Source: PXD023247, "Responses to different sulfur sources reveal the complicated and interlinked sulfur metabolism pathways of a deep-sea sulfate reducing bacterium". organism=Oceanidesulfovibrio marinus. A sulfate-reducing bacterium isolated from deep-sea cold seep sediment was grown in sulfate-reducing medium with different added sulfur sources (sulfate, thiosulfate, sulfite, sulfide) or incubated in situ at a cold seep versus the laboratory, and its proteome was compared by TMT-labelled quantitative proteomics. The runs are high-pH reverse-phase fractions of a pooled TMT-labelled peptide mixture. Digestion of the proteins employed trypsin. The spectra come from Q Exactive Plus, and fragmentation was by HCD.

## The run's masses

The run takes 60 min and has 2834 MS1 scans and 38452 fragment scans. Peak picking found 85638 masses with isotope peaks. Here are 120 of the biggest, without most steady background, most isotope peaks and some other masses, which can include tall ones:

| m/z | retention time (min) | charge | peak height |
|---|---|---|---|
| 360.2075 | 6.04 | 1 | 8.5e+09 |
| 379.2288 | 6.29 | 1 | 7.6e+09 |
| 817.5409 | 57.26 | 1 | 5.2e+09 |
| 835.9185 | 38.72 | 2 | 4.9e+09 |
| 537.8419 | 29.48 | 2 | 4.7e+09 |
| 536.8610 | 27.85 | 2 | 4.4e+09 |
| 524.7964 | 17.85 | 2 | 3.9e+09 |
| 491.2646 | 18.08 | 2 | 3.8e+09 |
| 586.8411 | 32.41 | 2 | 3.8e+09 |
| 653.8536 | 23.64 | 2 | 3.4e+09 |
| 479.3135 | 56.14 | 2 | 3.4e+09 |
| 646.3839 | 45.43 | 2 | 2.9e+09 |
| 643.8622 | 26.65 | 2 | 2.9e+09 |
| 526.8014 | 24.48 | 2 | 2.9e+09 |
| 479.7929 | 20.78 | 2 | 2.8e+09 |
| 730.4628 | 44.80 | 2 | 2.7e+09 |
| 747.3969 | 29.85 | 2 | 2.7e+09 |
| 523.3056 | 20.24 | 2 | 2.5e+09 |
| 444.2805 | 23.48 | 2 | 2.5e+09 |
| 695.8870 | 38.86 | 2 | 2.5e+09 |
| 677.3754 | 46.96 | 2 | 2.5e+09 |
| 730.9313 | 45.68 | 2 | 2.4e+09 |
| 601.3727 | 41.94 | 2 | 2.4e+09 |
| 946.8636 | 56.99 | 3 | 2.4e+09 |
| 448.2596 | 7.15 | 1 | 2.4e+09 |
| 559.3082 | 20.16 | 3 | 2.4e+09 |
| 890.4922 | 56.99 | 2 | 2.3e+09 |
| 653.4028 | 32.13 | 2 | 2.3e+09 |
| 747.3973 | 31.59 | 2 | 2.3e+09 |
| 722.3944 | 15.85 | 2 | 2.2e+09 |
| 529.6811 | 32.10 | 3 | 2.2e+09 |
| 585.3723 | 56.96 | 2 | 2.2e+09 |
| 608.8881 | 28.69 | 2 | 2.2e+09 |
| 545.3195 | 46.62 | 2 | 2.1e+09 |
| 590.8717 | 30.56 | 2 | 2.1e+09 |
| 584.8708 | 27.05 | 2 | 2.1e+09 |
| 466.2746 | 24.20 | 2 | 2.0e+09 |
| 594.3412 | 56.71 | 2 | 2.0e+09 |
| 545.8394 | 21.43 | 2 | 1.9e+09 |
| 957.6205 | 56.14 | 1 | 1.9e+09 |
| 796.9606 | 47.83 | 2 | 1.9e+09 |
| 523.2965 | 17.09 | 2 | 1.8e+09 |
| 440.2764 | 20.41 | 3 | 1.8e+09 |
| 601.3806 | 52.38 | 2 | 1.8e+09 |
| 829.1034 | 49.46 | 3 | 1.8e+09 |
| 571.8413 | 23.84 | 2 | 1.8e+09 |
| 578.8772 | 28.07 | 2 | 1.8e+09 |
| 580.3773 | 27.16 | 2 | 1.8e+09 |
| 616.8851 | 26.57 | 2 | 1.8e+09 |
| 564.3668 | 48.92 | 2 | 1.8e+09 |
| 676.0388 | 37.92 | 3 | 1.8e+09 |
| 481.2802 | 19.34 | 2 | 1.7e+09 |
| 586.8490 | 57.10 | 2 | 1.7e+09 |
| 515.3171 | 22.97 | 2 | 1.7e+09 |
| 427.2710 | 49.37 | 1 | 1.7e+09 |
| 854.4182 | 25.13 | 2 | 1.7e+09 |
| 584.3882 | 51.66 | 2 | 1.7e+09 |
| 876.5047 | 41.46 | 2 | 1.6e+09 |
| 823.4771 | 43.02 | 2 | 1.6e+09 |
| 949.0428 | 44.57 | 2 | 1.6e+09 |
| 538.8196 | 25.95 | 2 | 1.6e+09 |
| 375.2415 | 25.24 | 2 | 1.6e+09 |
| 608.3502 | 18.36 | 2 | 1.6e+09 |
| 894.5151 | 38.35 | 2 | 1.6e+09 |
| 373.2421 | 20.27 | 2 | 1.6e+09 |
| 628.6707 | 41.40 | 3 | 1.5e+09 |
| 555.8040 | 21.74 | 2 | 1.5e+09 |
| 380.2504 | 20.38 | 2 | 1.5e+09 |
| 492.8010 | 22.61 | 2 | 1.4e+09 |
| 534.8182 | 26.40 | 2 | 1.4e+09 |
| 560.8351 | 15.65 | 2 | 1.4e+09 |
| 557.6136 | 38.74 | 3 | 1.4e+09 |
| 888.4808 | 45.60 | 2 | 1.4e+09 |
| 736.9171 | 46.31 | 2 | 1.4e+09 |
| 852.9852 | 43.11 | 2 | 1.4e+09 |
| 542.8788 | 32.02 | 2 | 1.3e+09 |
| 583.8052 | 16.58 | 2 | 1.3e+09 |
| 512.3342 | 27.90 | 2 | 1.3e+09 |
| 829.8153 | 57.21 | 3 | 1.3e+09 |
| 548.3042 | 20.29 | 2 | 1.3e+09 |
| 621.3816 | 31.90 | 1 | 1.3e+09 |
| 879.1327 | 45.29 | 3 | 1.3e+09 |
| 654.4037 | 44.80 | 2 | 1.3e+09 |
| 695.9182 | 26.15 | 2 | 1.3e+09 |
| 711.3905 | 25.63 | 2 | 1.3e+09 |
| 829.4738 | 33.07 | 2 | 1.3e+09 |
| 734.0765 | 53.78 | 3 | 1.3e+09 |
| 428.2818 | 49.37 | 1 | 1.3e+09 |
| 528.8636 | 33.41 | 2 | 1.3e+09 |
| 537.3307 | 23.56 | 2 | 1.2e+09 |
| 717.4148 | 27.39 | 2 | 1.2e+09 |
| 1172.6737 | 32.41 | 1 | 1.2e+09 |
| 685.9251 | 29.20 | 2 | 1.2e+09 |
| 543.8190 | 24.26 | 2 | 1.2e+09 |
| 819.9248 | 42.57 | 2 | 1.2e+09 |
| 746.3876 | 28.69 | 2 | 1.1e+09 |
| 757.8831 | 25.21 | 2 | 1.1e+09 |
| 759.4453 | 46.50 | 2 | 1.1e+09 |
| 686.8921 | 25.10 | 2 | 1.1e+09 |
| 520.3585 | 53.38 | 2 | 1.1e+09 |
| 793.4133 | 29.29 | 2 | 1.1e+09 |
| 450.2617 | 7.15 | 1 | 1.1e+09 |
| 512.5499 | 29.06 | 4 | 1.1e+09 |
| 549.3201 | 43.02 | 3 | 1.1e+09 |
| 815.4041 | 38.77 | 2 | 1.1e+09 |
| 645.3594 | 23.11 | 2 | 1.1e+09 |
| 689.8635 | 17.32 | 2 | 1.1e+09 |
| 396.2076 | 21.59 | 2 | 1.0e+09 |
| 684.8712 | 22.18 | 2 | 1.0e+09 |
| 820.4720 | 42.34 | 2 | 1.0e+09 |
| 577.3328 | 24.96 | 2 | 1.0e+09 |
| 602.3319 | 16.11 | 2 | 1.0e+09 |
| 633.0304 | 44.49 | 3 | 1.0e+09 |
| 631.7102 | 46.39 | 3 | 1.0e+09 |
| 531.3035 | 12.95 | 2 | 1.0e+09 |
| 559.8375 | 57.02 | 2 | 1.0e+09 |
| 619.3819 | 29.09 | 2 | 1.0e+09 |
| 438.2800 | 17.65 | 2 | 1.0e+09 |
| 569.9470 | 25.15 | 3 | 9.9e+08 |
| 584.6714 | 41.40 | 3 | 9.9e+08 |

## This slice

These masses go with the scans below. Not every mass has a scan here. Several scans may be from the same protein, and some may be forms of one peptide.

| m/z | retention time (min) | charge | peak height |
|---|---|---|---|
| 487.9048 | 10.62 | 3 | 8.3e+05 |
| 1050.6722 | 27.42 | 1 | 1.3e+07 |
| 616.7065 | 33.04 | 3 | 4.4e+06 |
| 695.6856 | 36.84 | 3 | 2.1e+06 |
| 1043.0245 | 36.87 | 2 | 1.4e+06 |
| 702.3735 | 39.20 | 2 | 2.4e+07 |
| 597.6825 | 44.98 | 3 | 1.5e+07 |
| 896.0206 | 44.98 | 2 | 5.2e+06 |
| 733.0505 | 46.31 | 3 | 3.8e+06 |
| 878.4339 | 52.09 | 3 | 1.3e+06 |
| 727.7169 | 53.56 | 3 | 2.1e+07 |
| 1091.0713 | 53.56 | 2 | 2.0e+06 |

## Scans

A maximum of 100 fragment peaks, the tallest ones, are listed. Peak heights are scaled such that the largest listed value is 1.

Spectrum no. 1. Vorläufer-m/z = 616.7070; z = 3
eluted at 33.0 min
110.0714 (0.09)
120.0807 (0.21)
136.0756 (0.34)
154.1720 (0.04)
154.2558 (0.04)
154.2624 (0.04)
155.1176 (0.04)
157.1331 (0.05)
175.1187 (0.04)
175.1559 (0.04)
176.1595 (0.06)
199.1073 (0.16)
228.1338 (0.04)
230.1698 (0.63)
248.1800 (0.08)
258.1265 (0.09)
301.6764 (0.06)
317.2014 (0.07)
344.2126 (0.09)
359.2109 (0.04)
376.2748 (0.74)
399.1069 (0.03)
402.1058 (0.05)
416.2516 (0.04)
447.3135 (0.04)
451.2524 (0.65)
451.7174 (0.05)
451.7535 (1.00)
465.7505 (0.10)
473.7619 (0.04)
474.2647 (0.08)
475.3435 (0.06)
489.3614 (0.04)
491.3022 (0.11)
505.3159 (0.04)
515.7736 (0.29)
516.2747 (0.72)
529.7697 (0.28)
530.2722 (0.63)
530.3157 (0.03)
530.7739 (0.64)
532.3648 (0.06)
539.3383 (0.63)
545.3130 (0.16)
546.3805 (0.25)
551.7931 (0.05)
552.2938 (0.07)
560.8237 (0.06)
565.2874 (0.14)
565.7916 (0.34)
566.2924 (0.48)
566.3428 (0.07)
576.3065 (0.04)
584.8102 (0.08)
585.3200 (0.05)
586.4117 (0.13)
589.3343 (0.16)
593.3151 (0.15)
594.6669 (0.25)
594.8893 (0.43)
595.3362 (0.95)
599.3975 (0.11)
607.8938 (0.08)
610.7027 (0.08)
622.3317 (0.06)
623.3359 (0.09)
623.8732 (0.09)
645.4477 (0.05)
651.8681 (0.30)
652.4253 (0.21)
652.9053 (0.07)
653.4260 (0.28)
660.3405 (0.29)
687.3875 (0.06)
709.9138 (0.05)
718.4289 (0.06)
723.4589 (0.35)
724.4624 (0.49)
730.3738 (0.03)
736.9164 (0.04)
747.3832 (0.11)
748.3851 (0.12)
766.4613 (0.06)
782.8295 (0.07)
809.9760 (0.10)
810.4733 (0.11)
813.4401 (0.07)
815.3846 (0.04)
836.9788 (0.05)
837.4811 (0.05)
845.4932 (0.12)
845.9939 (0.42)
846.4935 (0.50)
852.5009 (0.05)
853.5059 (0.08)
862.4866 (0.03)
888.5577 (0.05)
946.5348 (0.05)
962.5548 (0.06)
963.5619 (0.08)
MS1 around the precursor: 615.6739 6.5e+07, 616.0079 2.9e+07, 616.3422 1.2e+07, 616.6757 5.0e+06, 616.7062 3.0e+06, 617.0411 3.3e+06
Ions assigned: 376.2748 -> y1, 475.3435 -> y2, 546.3805 -> y3, 718.4289 -> y5, 594.8893 -> y7(2+), 709.9138 -> y9(2+), 766.4613 -> y10(2+), 317.2014 -> b1, 545.3130 -> b3, 660.3405 -> b4, 651.8681 -> b8(2+), 687.3875 -> b9(2+), 736.9164 -> b10(2+), 610.7027 -> precursor-18(3+), 230.1698 -> whole tag
Top candidate: (+229.16)-SLDDLK(+229.16)GDAVK(+229.16) [0.99]
Protein: Molybdate ABC transporter substrate-binding protein (modA, A0A6P1ZHP4)

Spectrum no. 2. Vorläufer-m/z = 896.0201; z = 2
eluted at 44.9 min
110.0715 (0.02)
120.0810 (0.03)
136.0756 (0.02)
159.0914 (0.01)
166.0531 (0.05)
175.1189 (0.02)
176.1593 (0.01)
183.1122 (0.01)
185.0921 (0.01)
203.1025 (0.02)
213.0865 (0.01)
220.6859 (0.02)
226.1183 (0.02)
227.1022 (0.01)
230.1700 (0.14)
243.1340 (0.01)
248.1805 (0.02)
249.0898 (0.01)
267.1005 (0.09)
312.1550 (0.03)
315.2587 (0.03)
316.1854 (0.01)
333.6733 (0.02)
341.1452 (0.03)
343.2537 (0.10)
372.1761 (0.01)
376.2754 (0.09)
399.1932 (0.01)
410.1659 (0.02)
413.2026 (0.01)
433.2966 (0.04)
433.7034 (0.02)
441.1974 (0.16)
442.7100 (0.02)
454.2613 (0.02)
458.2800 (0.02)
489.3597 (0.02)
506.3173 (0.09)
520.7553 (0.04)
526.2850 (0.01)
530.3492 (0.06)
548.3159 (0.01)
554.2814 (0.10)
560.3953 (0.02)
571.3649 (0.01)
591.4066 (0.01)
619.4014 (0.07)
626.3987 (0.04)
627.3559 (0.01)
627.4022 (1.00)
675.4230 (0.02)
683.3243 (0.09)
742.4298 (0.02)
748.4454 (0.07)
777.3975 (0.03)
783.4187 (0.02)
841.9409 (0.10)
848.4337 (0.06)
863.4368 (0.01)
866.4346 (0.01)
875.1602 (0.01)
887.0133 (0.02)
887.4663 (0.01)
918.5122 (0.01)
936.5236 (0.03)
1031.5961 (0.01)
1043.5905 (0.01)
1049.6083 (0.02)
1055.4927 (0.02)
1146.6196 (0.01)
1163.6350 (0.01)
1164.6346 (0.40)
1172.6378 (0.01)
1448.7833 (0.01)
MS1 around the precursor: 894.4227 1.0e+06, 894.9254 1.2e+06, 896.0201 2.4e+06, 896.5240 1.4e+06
Ions assigned: 376.2754 -> y1, 433.2966 -> y2, 530.3492 -> y3, 627.4022 -> y4, 742.4298 -> y5, 1043.5905 -> y8, 1172.6378 -> y9, 1448.7833 -> y11, 343.2537 -> b1, 506.3173 -> b2, 619.4014 -> b3, 748.4454 -> b4, 936.5236 -> b6, 1049.6083 -> b7, 1164.6346 -> b8, 918.5122 -> b6-18, 1031.5961 -> b7-18, 1146.6196 -> b8-18, 315.2587 -> a1, 591.4066 -> a3, 887.0133 -> precursor-18(2+), 185.0921 -> int DP-28, 213.0865 -> int DP, 243.1340 -> int IE, 413.2026 -> int SLDP, 136.0756 -> imm. Y, 230.1700 -> whole tag
Top candidate: (+229.16)-LYIETSLDPPGK(+229.16) [0.99]
Protein: Glycosyltransferase family 4 protein (E8L03_13000, A0ABX6NGP7)

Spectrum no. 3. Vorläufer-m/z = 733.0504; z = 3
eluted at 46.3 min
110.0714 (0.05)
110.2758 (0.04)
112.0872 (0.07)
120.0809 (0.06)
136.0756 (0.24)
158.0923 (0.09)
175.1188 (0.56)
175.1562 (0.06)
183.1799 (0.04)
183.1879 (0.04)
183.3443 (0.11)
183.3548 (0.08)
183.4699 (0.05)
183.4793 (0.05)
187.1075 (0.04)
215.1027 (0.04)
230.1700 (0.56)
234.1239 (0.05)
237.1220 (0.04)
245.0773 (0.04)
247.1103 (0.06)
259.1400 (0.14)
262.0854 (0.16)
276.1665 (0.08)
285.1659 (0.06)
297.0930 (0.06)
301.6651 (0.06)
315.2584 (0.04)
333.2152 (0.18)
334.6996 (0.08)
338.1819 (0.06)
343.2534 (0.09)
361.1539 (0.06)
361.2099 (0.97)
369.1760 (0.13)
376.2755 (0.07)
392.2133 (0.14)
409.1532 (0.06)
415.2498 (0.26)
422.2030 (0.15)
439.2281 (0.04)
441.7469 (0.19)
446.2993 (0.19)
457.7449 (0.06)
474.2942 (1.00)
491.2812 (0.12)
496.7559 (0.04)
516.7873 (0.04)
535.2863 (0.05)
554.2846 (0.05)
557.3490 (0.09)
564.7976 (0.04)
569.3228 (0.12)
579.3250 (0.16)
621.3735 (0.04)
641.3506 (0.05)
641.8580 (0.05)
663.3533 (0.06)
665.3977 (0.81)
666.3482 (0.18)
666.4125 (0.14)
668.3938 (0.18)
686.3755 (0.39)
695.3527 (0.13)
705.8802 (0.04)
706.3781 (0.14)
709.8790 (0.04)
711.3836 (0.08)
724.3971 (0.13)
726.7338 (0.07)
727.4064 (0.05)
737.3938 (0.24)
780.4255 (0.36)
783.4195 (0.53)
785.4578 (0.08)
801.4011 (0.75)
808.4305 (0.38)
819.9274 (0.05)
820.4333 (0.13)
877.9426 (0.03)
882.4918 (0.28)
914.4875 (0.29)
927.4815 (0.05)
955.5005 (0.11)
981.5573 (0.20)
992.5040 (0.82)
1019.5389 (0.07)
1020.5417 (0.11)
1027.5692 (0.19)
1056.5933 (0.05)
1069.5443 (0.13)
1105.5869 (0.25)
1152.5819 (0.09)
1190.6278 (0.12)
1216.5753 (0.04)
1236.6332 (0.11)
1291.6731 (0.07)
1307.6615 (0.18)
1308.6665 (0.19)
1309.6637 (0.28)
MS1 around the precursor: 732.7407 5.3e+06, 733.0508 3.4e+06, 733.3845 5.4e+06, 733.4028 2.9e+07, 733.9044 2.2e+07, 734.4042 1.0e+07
Ions assigned: 175.1188 -> y1, 338.1819 -> y2, 579.3250 -> y5, 737.3938 -> y7, 808.4305 -> y8, 955.5005 -> y9, 1069.5443 -> y10, 1216.5753 -> y11, 415.2498 -> b2, 569.3228 -> b4, 668.3938 -> b5, 783.4195 -> b6, 882.4918 -> b7, 981.5573 -> b8, 158.0923 -> y1-17, 1152.5819 -> y11-64, 361.1539 -> int VM(+15.99)N, 369.1760 -> int PGVD, 409.1532 -> int M(+15.99)NF, 112.0872 -> imm. R-17, 120.0809 -> imm. F, 136.0756 -> imm. Y, 230.1700 -> whole tag
Top candidate: (+229.16)-ANPGVDVVM(+15.99)NFAASGALYR [0.99]
Protein: Molybdate ABC transporter substrate-binding protein (modA, A0A6P1ZHP4)

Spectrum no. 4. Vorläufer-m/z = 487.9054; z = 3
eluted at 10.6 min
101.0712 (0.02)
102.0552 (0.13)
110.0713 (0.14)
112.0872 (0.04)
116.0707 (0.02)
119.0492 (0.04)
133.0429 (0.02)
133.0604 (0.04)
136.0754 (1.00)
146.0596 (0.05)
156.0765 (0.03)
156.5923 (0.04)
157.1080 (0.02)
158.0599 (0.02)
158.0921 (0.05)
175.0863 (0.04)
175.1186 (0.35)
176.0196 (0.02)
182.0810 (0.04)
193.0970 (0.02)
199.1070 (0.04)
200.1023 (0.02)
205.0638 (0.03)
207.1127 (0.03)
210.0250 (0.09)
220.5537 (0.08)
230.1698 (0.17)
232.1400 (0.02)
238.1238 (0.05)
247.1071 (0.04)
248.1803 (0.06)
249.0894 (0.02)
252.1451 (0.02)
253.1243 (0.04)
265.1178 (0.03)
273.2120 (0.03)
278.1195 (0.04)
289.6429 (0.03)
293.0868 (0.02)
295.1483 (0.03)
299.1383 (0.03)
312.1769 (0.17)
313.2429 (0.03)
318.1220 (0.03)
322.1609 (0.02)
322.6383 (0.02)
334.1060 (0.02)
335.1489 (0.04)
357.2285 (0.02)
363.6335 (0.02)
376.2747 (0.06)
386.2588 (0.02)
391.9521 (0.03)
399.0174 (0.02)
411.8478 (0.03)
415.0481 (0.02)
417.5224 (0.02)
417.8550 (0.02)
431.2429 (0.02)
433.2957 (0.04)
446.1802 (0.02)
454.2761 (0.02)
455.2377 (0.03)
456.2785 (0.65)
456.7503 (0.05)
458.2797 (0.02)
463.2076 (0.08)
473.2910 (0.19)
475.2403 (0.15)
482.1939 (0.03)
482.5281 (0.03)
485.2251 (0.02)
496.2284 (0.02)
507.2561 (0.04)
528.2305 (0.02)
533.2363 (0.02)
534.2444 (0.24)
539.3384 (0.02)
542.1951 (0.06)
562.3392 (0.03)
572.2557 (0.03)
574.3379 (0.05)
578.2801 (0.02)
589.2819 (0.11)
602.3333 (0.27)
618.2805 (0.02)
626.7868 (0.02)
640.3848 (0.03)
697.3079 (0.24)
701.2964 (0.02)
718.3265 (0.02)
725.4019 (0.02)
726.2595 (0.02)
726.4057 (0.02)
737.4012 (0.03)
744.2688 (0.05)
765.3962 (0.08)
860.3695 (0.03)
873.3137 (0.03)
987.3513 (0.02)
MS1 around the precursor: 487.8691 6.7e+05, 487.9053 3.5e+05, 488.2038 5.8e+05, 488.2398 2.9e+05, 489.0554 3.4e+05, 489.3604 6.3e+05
Ions assigned: 175.1186 -> y1, 335.1489 -> y2, 463.2076 -> y3, 534.2444 -> y4, 697.3079 -> y5, 860.3695 -> y6, 473.2910 -> b2, 602.3333 -> b3, 765.3962 -> b4, 157.1080 -> y1-18, 158.0921 -> y1-17, 318.1220 -> y2-17, 446.1802 -> y3-17, 574.3379 -> a3, 737.4012 -> a4, 200.1023 -> int AQ, 101.0712 -> imm. Q, 102.0552 -> imm. E, 112.0872 -> imm. R-17, 133.0429 -> imm. C(cam), 136.0754 -> imm. Y, 230.1698 -> whole tag
Top candidate: DK(+229.16)EYYAQC(+57.02)R [0.99]
Protein: Glycosyltransferase family 4 protein (E8L03_13000, A0ABX6NGP7)

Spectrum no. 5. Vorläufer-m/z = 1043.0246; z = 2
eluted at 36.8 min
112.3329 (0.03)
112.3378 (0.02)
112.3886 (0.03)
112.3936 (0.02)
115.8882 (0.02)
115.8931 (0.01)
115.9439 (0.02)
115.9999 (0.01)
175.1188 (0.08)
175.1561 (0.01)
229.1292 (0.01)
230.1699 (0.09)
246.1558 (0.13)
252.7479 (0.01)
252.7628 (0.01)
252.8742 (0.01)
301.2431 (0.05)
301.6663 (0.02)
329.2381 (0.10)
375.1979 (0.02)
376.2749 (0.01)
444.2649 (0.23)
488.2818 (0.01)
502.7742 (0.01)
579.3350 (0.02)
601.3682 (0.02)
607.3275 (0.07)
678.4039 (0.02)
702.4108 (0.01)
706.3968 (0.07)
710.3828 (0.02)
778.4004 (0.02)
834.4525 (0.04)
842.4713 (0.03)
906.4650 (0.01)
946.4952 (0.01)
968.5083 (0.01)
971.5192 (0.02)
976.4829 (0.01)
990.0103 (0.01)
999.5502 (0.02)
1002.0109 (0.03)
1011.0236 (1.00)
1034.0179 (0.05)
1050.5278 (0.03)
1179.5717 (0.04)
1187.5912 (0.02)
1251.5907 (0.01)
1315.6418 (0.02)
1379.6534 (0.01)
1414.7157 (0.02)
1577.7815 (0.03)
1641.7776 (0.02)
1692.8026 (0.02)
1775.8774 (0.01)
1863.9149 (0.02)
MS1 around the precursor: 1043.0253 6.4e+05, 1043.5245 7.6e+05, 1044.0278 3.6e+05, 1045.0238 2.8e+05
Ions assigned: 175.1188 -> y1, 246.1558 -> y2, 375.1979 -> y3, 488.2818 -> y4, 601.3682 -> y5, 702.4108 -> y6, 906.4650 -> y8, 1251.5907 -> y11, 1379.6534 -> y12, 1641.7776 -> y14, 329.2381 -> b1, 444.2649 -> b2, 607.3275 -> b3, 706.3968 -> b4, 834.4525 -> b5, 1050.5278 -> b7, 1179.5717 -> b8, 229.1292 -> y2-17, 842.4713 -> y8-64, 971.5192 -> y9-64, 1187.5912 -> y11-64, 1315.6418 -> y12-64, 1414.7157 -> y13-64, 1577.7815 -> y14-64, 1692.8026 -> y15-64, 1775.8774 -> b14-64, 301.2431 -> a1, 579.3350 -> a3, 678.4039 -> a4, 1011.0236 -> precursor-64(2+), 1034.0179 -> precursor-18(2+), 230.1699 -> whole tag
Top candidate: (+229.16)-VDYVQSEEGM(+15.99)TLLEAR [0.99]
Protein: Molybdate ABC transporter substrate-binding protein (modA, A0A6P1ZHP4)

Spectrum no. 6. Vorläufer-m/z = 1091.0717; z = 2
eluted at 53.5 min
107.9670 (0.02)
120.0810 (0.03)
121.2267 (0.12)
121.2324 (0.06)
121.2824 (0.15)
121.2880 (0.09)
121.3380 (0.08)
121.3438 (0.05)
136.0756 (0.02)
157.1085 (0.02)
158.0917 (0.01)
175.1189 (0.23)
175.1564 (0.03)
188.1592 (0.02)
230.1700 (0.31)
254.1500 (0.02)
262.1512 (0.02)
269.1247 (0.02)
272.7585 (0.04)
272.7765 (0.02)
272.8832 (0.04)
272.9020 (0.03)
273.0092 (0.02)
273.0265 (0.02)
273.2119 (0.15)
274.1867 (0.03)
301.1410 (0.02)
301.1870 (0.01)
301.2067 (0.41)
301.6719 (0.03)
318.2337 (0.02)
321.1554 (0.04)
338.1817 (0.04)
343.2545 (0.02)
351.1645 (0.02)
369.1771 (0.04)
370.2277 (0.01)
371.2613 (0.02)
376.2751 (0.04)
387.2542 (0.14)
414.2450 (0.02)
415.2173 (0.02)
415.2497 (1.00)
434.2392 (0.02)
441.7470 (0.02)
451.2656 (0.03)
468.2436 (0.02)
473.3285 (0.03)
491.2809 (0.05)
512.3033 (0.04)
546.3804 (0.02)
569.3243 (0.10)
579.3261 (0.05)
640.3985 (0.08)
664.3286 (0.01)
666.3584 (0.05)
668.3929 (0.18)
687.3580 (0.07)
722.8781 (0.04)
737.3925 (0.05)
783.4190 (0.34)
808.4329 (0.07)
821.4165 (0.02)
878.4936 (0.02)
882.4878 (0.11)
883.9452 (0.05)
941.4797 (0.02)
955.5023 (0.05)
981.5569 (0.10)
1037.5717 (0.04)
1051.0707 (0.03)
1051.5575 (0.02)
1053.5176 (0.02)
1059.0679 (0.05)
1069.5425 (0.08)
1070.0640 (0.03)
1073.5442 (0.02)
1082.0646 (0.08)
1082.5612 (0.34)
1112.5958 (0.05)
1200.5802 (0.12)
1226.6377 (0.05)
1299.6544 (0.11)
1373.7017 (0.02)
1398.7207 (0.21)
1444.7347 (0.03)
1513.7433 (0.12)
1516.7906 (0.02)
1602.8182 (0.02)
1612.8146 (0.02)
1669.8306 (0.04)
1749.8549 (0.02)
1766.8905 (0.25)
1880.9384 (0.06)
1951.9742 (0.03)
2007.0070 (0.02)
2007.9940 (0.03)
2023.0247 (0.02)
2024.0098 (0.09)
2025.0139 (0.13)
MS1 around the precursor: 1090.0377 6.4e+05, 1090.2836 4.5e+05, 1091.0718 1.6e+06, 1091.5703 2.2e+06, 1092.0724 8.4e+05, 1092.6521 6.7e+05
Against scan 3, the neutral mass is about 16.00 Da lighter. Shared peaks include that scan's b8, y1, y2, y5, y7, y8, y9 and y10. Moved by the same mass: scan 3's y11 to 1200.5802.
Ions assigned: 175.1189 -> y1, 338.1817 -> y2, 451.2656 -> y3, 579.3261 -> y5, 666.3584 -> y6, 737.3925 -> y7, 808.4329 -> y8, 955.5023 -> y9, 1069.5425 -> y10, 1200.5802 -> y11, 1299.6544 -> y12, 1398.7207 -> y13, 1513.7433 -> y14, 1612.8146 -> y15, 1669.8306 -> y16, 1766.8905 -> y17, 883.9452 -> y17(2+), 1880.9384 -> y18, 301.2067 -> b1, 415.2497 -> b2, 512.3033 -> b3, 569.3243 -> b4, 668.3929 -> b5, 783.4190 -> b6, 882.4878 -> b7, 981.5569 -> b8, 1112.5958 -> b9, 1226.6377 -> b10, 1373.7017 -> b11, 1444.7347 -> b12, 1602.8182 -> b14, 2007.0070 -> b18, 157.1085 -> y1-18, 158.0917 -> y1-17, 321.1554 -> y2-17, 434.2392 -> y3-17, 1749.8549 -> y17-17, 273.2119 -> a1, 387.2542 -> a2, 640.3985 -> a5, 1082.0646 -> precursor-18(2+), 1082.5612 -> precursor-17(2+), 254.1500 -> int PGV, 269.1247 -> int NPG, 369.1771 -> int PGVD, 468.2436 -> int PGVDV, 120.0810 -> imm. F, 136.0756 -> imm. Y, 230.1700 -> whole tag, 2007.9940 -> b18 isotope
Top candidate: (+229.16)-ANPGVDVVMNFAASGALYR [0.99]
Protein: Molybdate ABC transporter substrate-binding protein (modA, A0A6P1ZHP4)

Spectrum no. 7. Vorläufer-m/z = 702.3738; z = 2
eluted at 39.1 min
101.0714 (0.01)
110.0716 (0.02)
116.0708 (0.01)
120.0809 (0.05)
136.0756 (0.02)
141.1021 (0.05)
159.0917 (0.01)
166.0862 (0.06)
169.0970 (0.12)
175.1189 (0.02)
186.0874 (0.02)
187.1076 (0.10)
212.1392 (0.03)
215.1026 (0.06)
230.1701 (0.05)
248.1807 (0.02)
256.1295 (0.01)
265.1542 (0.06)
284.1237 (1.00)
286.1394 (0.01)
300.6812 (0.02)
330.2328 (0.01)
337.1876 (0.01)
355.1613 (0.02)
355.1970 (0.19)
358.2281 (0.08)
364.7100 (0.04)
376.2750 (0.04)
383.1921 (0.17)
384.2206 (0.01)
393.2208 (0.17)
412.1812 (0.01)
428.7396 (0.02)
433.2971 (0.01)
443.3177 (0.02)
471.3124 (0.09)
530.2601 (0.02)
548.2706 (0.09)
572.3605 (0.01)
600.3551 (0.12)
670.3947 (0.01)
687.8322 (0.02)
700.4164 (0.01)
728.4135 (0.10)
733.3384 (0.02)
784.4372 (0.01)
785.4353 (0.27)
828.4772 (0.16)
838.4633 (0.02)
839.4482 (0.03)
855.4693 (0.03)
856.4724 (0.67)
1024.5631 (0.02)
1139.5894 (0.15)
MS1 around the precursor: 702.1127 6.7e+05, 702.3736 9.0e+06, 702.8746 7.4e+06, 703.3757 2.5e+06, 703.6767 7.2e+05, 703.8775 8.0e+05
Ions assigned: 166.0862 -> y1, 265.1542 -> y2, 548.2706 -> y5, 358.2281 -> b1, 471.3124 -> b2, 600.3551 -> b3, 728.4135 -> b4, 785.4353 -> b5, 856.4724 -> b6, 1024.5631 -> b8, 1139.5894 -> b9, 530.2601 -> y5-18, 838.4633 -> b6-18, 839.4482 -> b6-17, 330.2328 -> a1, 443.3177 -> a2, 572.3605 -> a3, 700.4164 -> a4, 828.4772 -> a6, 141.1021 -> int AP-28, 169.0970 -> int AP, 186.0874 -> int QG, 187.1076 -> int DV-28, 215.1026 -> int DV, 284.1237 -> int PAD, 286.1394 -> int ADV, 355.1613 -> int APAD, 383.1921 -> int PADV, 101.0714 -> imm. Q, 120.0809 -> imm. F, 230.1701 -> whole tag
Top candidate: (+229.16)-QIEQGAPADVF [0.99]
Protein: Molybdate ABC transporter substrate-binding protein (modA, A0A6P1ZHP4)

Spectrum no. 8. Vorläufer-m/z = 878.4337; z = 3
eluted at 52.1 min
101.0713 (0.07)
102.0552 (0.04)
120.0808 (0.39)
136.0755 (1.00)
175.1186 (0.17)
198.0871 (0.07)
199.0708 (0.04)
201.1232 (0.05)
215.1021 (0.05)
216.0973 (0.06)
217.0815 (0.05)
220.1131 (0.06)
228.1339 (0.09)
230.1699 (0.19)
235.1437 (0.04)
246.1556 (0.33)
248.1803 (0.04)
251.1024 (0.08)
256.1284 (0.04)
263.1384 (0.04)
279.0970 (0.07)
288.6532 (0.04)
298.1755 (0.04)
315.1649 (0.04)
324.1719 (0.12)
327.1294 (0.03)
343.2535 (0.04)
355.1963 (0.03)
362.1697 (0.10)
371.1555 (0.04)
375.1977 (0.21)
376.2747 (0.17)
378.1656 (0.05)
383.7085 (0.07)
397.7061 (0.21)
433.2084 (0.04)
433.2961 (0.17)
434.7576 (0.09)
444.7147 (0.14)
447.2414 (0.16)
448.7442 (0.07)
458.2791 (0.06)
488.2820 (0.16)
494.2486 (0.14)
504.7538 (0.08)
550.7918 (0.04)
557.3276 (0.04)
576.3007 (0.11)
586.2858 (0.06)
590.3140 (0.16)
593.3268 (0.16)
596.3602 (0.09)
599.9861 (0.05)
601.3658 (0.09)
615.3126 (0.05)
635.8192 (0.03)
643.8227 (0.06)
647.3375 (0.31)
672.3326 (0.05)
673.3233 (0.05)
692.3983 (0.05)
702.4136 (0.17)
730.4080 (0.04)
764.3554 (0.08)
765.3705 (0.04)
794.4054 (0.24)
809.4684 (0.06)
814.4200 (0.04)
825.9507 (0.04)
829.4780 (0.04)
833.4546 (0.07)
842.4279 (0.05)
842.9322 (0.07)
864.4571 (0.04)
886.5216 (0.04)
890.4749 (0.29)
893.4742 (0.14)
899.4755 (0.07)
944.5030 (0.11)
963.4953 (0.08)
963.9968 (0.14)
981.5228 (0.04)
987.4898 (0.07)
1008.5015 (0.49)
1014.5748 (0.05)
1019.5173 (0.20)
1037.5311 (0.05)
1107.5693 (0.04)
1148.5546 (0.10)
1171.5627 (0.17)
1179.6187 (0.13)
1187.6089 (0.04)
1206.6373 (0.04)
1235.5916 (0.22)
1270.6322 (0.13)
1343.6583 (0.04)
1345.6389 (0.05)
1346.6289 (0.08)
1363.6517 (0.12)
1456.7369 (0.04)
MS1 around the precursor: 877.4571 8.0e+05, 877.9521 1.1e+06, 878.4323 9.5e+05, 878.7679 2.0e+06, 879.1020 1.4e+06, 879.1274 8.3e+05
Compared with scan 5, the neutral mass is about 548.24 Da heavier. Recurring here: scan 5's y1, y2, y3, y4, y5 and y6.
Ions assigned: 175.1186 -> y1, 246.1556 -> y2, 375.1977 -> y3, 488.2820 -> y4, 601.3658 -> y5, 702.4136 -> y6, 833.4546 -> y7, 890.4749 -> y8, 1019.5173 -> y9, 1148.5546 -> y10, 1235.5916 -> y11, 1363.6517 -> y12, 576.3007 -> b3, 647.3375 -> b4, 794.4054 -> b5, 893.4742 -> b6, 1008.5015 -> b7, 1171.5627 -> b8, 1270.6322 -> b9, 1345.6389 -> y12-18, 1346.6289 -> y12-17, 673.3233 -> y12-18(2+), 730.4080 -> b5-64, 829.4780 -> b6-64, 944.5030 -> b7-64, 1107.5693 -> b8-64, 1206.6373 -> b9-64, 198.0871 -> int QS-18, 199.0708 -> int SE-18, 215.1021 -> int VD, 216.0973 -> int QS, 217.0815 -> int SE, 228.1339 -> int VQ, 235.1437 -> int YV-28, 251.1024 -> int DY-28, 263.1384 -> int YV, 279.0970 -> int DY, 315.1649 -> int VQS, 362.1697 -> int FVD, 378.1656 -> int VDY, 433.2084 -> int AFVD, 101.0713 -> imm. Q, 102.0552 -> imm. E, 120.0808 -> imm. F, 136.0755 -> imm. Y, 230.1699 -> whole tag
Top candidate: (+229.16)-M(+15.99)AQAFVDYVQSEEGMTLLEAR [0.99]
Protein: Molybdate ABC transporter substrate-binding protein (modA, A0A6P1ZHP4)
Probable co-eluting peptide: (+229.16)-HDFVC(+57.02)VIEGGLPTGDGGVYGK(+229.16) (3+), giving 376.2747 -> y1, 433.2961 -> y2, 596.3602 -> y3, 809.4684 -> y6, 981.5228 -> y8, 987.4898 -> b6, 1179.6187 -> y10, 1343.6583 -> b10, 1456.7369 -> b11

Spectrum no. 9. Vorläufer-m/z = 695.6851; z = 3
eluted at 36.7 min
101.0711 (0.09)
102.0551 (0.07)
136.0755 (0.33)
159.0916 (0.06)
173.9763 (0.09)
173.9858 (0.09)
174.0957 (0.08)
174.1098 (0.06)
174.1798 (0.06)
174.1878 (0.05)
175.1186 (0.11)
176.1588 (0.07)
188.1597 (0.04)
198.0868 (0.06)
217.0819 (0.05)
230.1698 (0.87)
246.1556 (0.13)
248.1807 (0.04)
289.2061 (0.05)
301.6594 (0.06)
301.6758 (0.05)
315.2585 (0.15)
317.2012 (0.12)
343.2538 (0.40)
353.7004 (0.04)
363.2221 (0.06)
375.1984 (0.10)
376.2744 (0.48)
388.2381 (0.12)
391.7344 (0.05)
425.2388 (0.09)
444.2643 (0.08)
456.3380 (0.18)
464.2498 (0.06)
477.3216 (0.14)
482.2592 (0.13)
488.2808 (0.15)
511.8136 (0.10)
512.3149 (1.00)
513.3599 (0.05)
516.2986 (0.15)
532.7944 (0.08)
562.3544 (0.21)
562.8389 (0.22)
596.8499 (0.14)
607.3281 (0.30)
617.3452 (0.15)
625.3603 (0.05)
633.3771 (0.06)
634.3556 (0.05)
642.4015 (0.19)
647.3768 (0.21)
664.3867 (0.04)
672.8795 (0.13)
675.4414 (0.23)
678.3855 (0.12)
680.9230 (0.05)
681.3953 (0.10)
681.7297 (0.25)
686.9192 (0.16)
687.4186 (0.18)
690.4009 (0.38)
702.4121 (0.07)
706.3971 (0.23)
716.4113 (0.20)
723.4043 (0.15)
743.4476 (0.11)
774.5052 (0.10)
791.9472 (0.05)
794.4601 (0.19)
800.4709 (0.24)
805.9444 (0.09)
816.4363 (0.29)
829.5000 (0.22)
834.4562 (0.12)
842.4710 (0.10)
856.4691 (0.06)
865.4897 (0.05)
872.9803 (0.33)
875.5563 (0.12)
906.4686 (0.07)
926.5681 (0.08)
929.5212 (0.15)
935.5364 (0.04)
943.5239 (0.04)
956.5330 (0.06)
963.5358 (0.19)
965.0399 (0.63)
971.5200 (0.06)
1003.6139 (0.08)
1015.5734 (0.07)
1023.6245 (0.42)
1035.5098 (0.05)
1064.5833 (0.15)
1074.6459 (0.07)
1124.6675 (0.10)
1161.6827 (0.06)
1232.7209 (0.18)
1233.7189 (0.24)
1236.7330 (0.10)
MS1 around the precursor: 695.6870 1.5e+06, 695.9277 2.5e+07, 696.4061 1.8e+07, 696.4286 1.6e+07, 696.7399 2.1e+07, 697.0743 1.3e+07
Same neutral mass as scan 5, in a different charge state and at about the same time. Shared peaks include scan 5's b4, b5, y1, y2, y3, y4, y6 and y8.
Ions assigned: 175.1186 -> y1, 246.1556 -> y2, 375.1984 -> y3, 488.2808 -> y4, 702.4121 -> y6, 906.4686 -> y8, 1035.5098 -> y9, 444.2643 -> b2, 607.3281 -> b3, 706.3971 -> b4, 834.4562 -> b5, 842.4710 -> y8-64, 971.5200 -> y9-64, 816.4363 -> b5-18, 101.0711 -> imm. Q, 102.0551 -> imm. E, 136.0755 -> imm. Y, 230.1698 -> whole tag
Top candidate: (+229.16)-VDYVQSEEGM(+15.99)TLLEAR [0.90]
Protein: Molybdate ABC transporter substrate-binding protein (modA, A0A6P1ZHP4)

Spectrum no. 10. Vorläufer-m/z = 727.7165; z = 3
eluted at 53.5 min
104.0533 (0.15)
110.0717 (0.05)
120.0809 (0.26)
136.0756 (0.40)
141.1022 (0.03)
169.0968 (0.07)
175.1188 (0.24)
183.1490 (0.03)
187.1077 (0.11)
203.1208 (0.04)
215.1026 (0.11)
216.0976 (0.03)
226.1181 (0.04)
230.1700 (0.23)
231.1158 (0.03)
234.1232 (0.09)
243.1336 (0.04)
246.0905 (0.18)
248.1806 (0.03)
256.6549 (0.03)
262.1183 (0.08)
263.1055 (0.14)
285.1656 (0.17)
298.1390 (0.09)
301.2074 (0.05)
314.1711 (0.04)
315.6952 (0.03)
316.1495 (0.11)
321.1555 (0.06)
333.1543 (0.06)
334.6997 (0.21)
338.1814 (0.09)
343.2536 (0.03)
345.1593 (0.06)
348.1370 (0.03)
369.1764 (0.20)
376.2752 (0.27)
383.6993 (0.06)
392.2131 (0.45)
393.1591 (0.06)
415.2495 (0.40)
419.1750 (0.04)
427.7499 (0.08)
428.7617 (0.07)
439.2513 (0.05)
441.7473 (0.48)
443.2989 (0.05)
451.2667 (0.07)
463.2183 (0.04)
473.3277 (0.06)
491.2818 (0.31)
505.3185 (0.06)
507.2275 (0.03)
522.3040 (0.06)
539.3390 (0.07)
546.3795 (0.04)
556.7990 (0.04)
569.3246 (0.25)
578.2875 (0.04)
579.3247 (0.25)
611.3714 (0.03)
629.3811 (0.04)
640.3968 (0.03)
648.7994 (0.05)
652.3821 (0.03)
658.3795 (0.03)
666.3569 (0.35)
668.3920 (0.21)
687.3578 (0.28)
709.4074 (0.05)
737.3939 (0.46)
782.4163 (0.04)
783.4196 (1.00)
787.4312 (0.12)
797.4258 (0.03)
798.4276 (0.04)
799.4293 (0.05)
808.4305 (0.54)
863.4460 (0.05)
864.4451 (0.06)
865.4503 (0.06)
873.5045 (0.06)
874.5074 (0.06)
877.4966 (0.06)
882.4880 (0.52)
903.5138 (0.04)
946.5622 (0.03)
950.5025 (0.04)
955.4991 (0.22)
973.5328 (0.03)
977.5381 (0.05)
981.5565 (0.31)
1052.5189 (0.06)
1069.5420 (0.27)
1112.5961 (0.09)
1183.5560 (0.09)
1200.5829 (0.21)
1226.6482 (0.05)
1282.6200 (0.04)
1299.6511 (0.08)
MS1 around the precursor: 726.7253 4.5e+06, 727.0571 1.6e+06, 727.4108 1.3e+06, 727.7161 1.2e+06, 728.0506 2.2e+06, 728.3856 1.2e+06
The same neutral mass as scan 6, at another charge and at about the same time. The peaks in common include that scan's y5, y6, y7, y8, y9, y10, y11 and y12.
Ions assigned: 175.1188 -> y1, 338.1814 -> y2, 451.2667 -> y3, 522.3040 -> y4, 579.3247 -> y5, 666.3569 -> y6, 737.3939 -> y7, 808.4305 -> y8, 955.4991 -> y9, 1069.5420 -> y10, 1200.5829 -> y11, 1299.6511 -> y12, 301.2074 -> b1, 415.2495 -> b2, 569.3246 -> b4, 668.3920 -> b5, 783.4196 -> b6, 882.4880 -> b7, 981.5565 -> b8, 1112.5961 -> b9, 1226.6482 -> b10, 321.1555 -> y2-17, 1052.5189 -> y10-17, 1183.5560 -> y11-17, 1282.6200 -> y12-17, 640.3968 -> a5, 187.1077 -> int VD-28, 203.1208 -> int VM-28, 215.1026 -> int VD, 216.0976 -> int ASG, 231.1158 -> int VM, 234.1232 -> int NF-28, 246.0905 -> int MN, 262.1183 -> int NF, 314.1711 -> int VDV, 333.1543 -> int NFA, 345.1593 -> int VMN, 369.1764 -> int PGVD, 393.1591 -> int MNF, 104.0533 -> imm. M, 120.0809 -> imm. F, 136.0756 -> imm. Y, 230.1700 -> whole tag
Top candidate: (+229.16)-ANPGVDVVMNFAASGALYR [0.99]
Protein: Molybdate ABC transporter substrate-binding protein (modA, A0A6P1ZHP4)

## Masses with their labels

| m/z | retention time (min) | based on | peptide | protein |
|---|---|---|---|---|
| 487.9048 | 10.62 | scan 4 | DK(+229.16)EYYAQC(+57.02)R | Glycosyltransferase family 4 protein (A0ABX6NGP7) |
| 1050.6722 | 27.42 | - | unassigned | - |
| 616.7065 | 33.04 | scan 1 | (+229.16)-SLDDLK(+229.16)GDAVK(+229.16) | modA |
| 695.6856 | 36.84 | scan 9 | (+229.16)-VDYVQSEEGM(+15.99)TLLEAR | modA |
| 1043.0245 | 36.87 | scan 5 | (+229.16)-VDYVQSEEGM(+15.99)TLLEAR | modA |
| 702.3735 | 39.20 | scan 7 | (+229.16)-QIEQGAPADVF | modA |
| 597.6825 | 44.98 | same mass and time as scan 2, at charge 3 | (+229.16)-LYIETSLDPPGK(+229.16) | Glycosyltransferase family 4 protein (A0ABX6NGP7) |
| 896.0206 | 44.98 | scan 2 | (+229.16)-LYIETSLDPPGK(+229.16) | Glycosyltransferase family 4 protein (A0ABX6NGP7) |
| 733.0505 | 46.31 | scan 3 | (+229.16)-ANPGVDVVM(+15.99)NFAASGALYR | modA |
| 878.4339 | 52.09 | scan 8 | (+229.16)-M(+15.99)AQAFVDYVQSEEGMTLLEAR | modA |
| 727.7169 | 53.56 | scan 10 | (+229.16)-ANPGVDVVMNFAASGALYR | modA |
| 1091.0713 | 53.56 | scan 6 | (+229.16)-ANPGVDVVMNFAASGALYR | modA |

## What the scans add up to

- Scans 1, 3, 5, 6, 7, 8, 9 and 10: 5 peptides of Molybdate ABC transporter substrate-binding protein (modA, A0A6P1ZHP4). These scans cover residues 51-80, 124-134 and 229-249 of its 254 residues.
- Scans 2 and 4: 2 peptides of Glycosyltransferase family 4 protein (E8L03_13000, A0ABX6NGP7). These scans cover residues 195-203 and 232-243 of its 326 residues.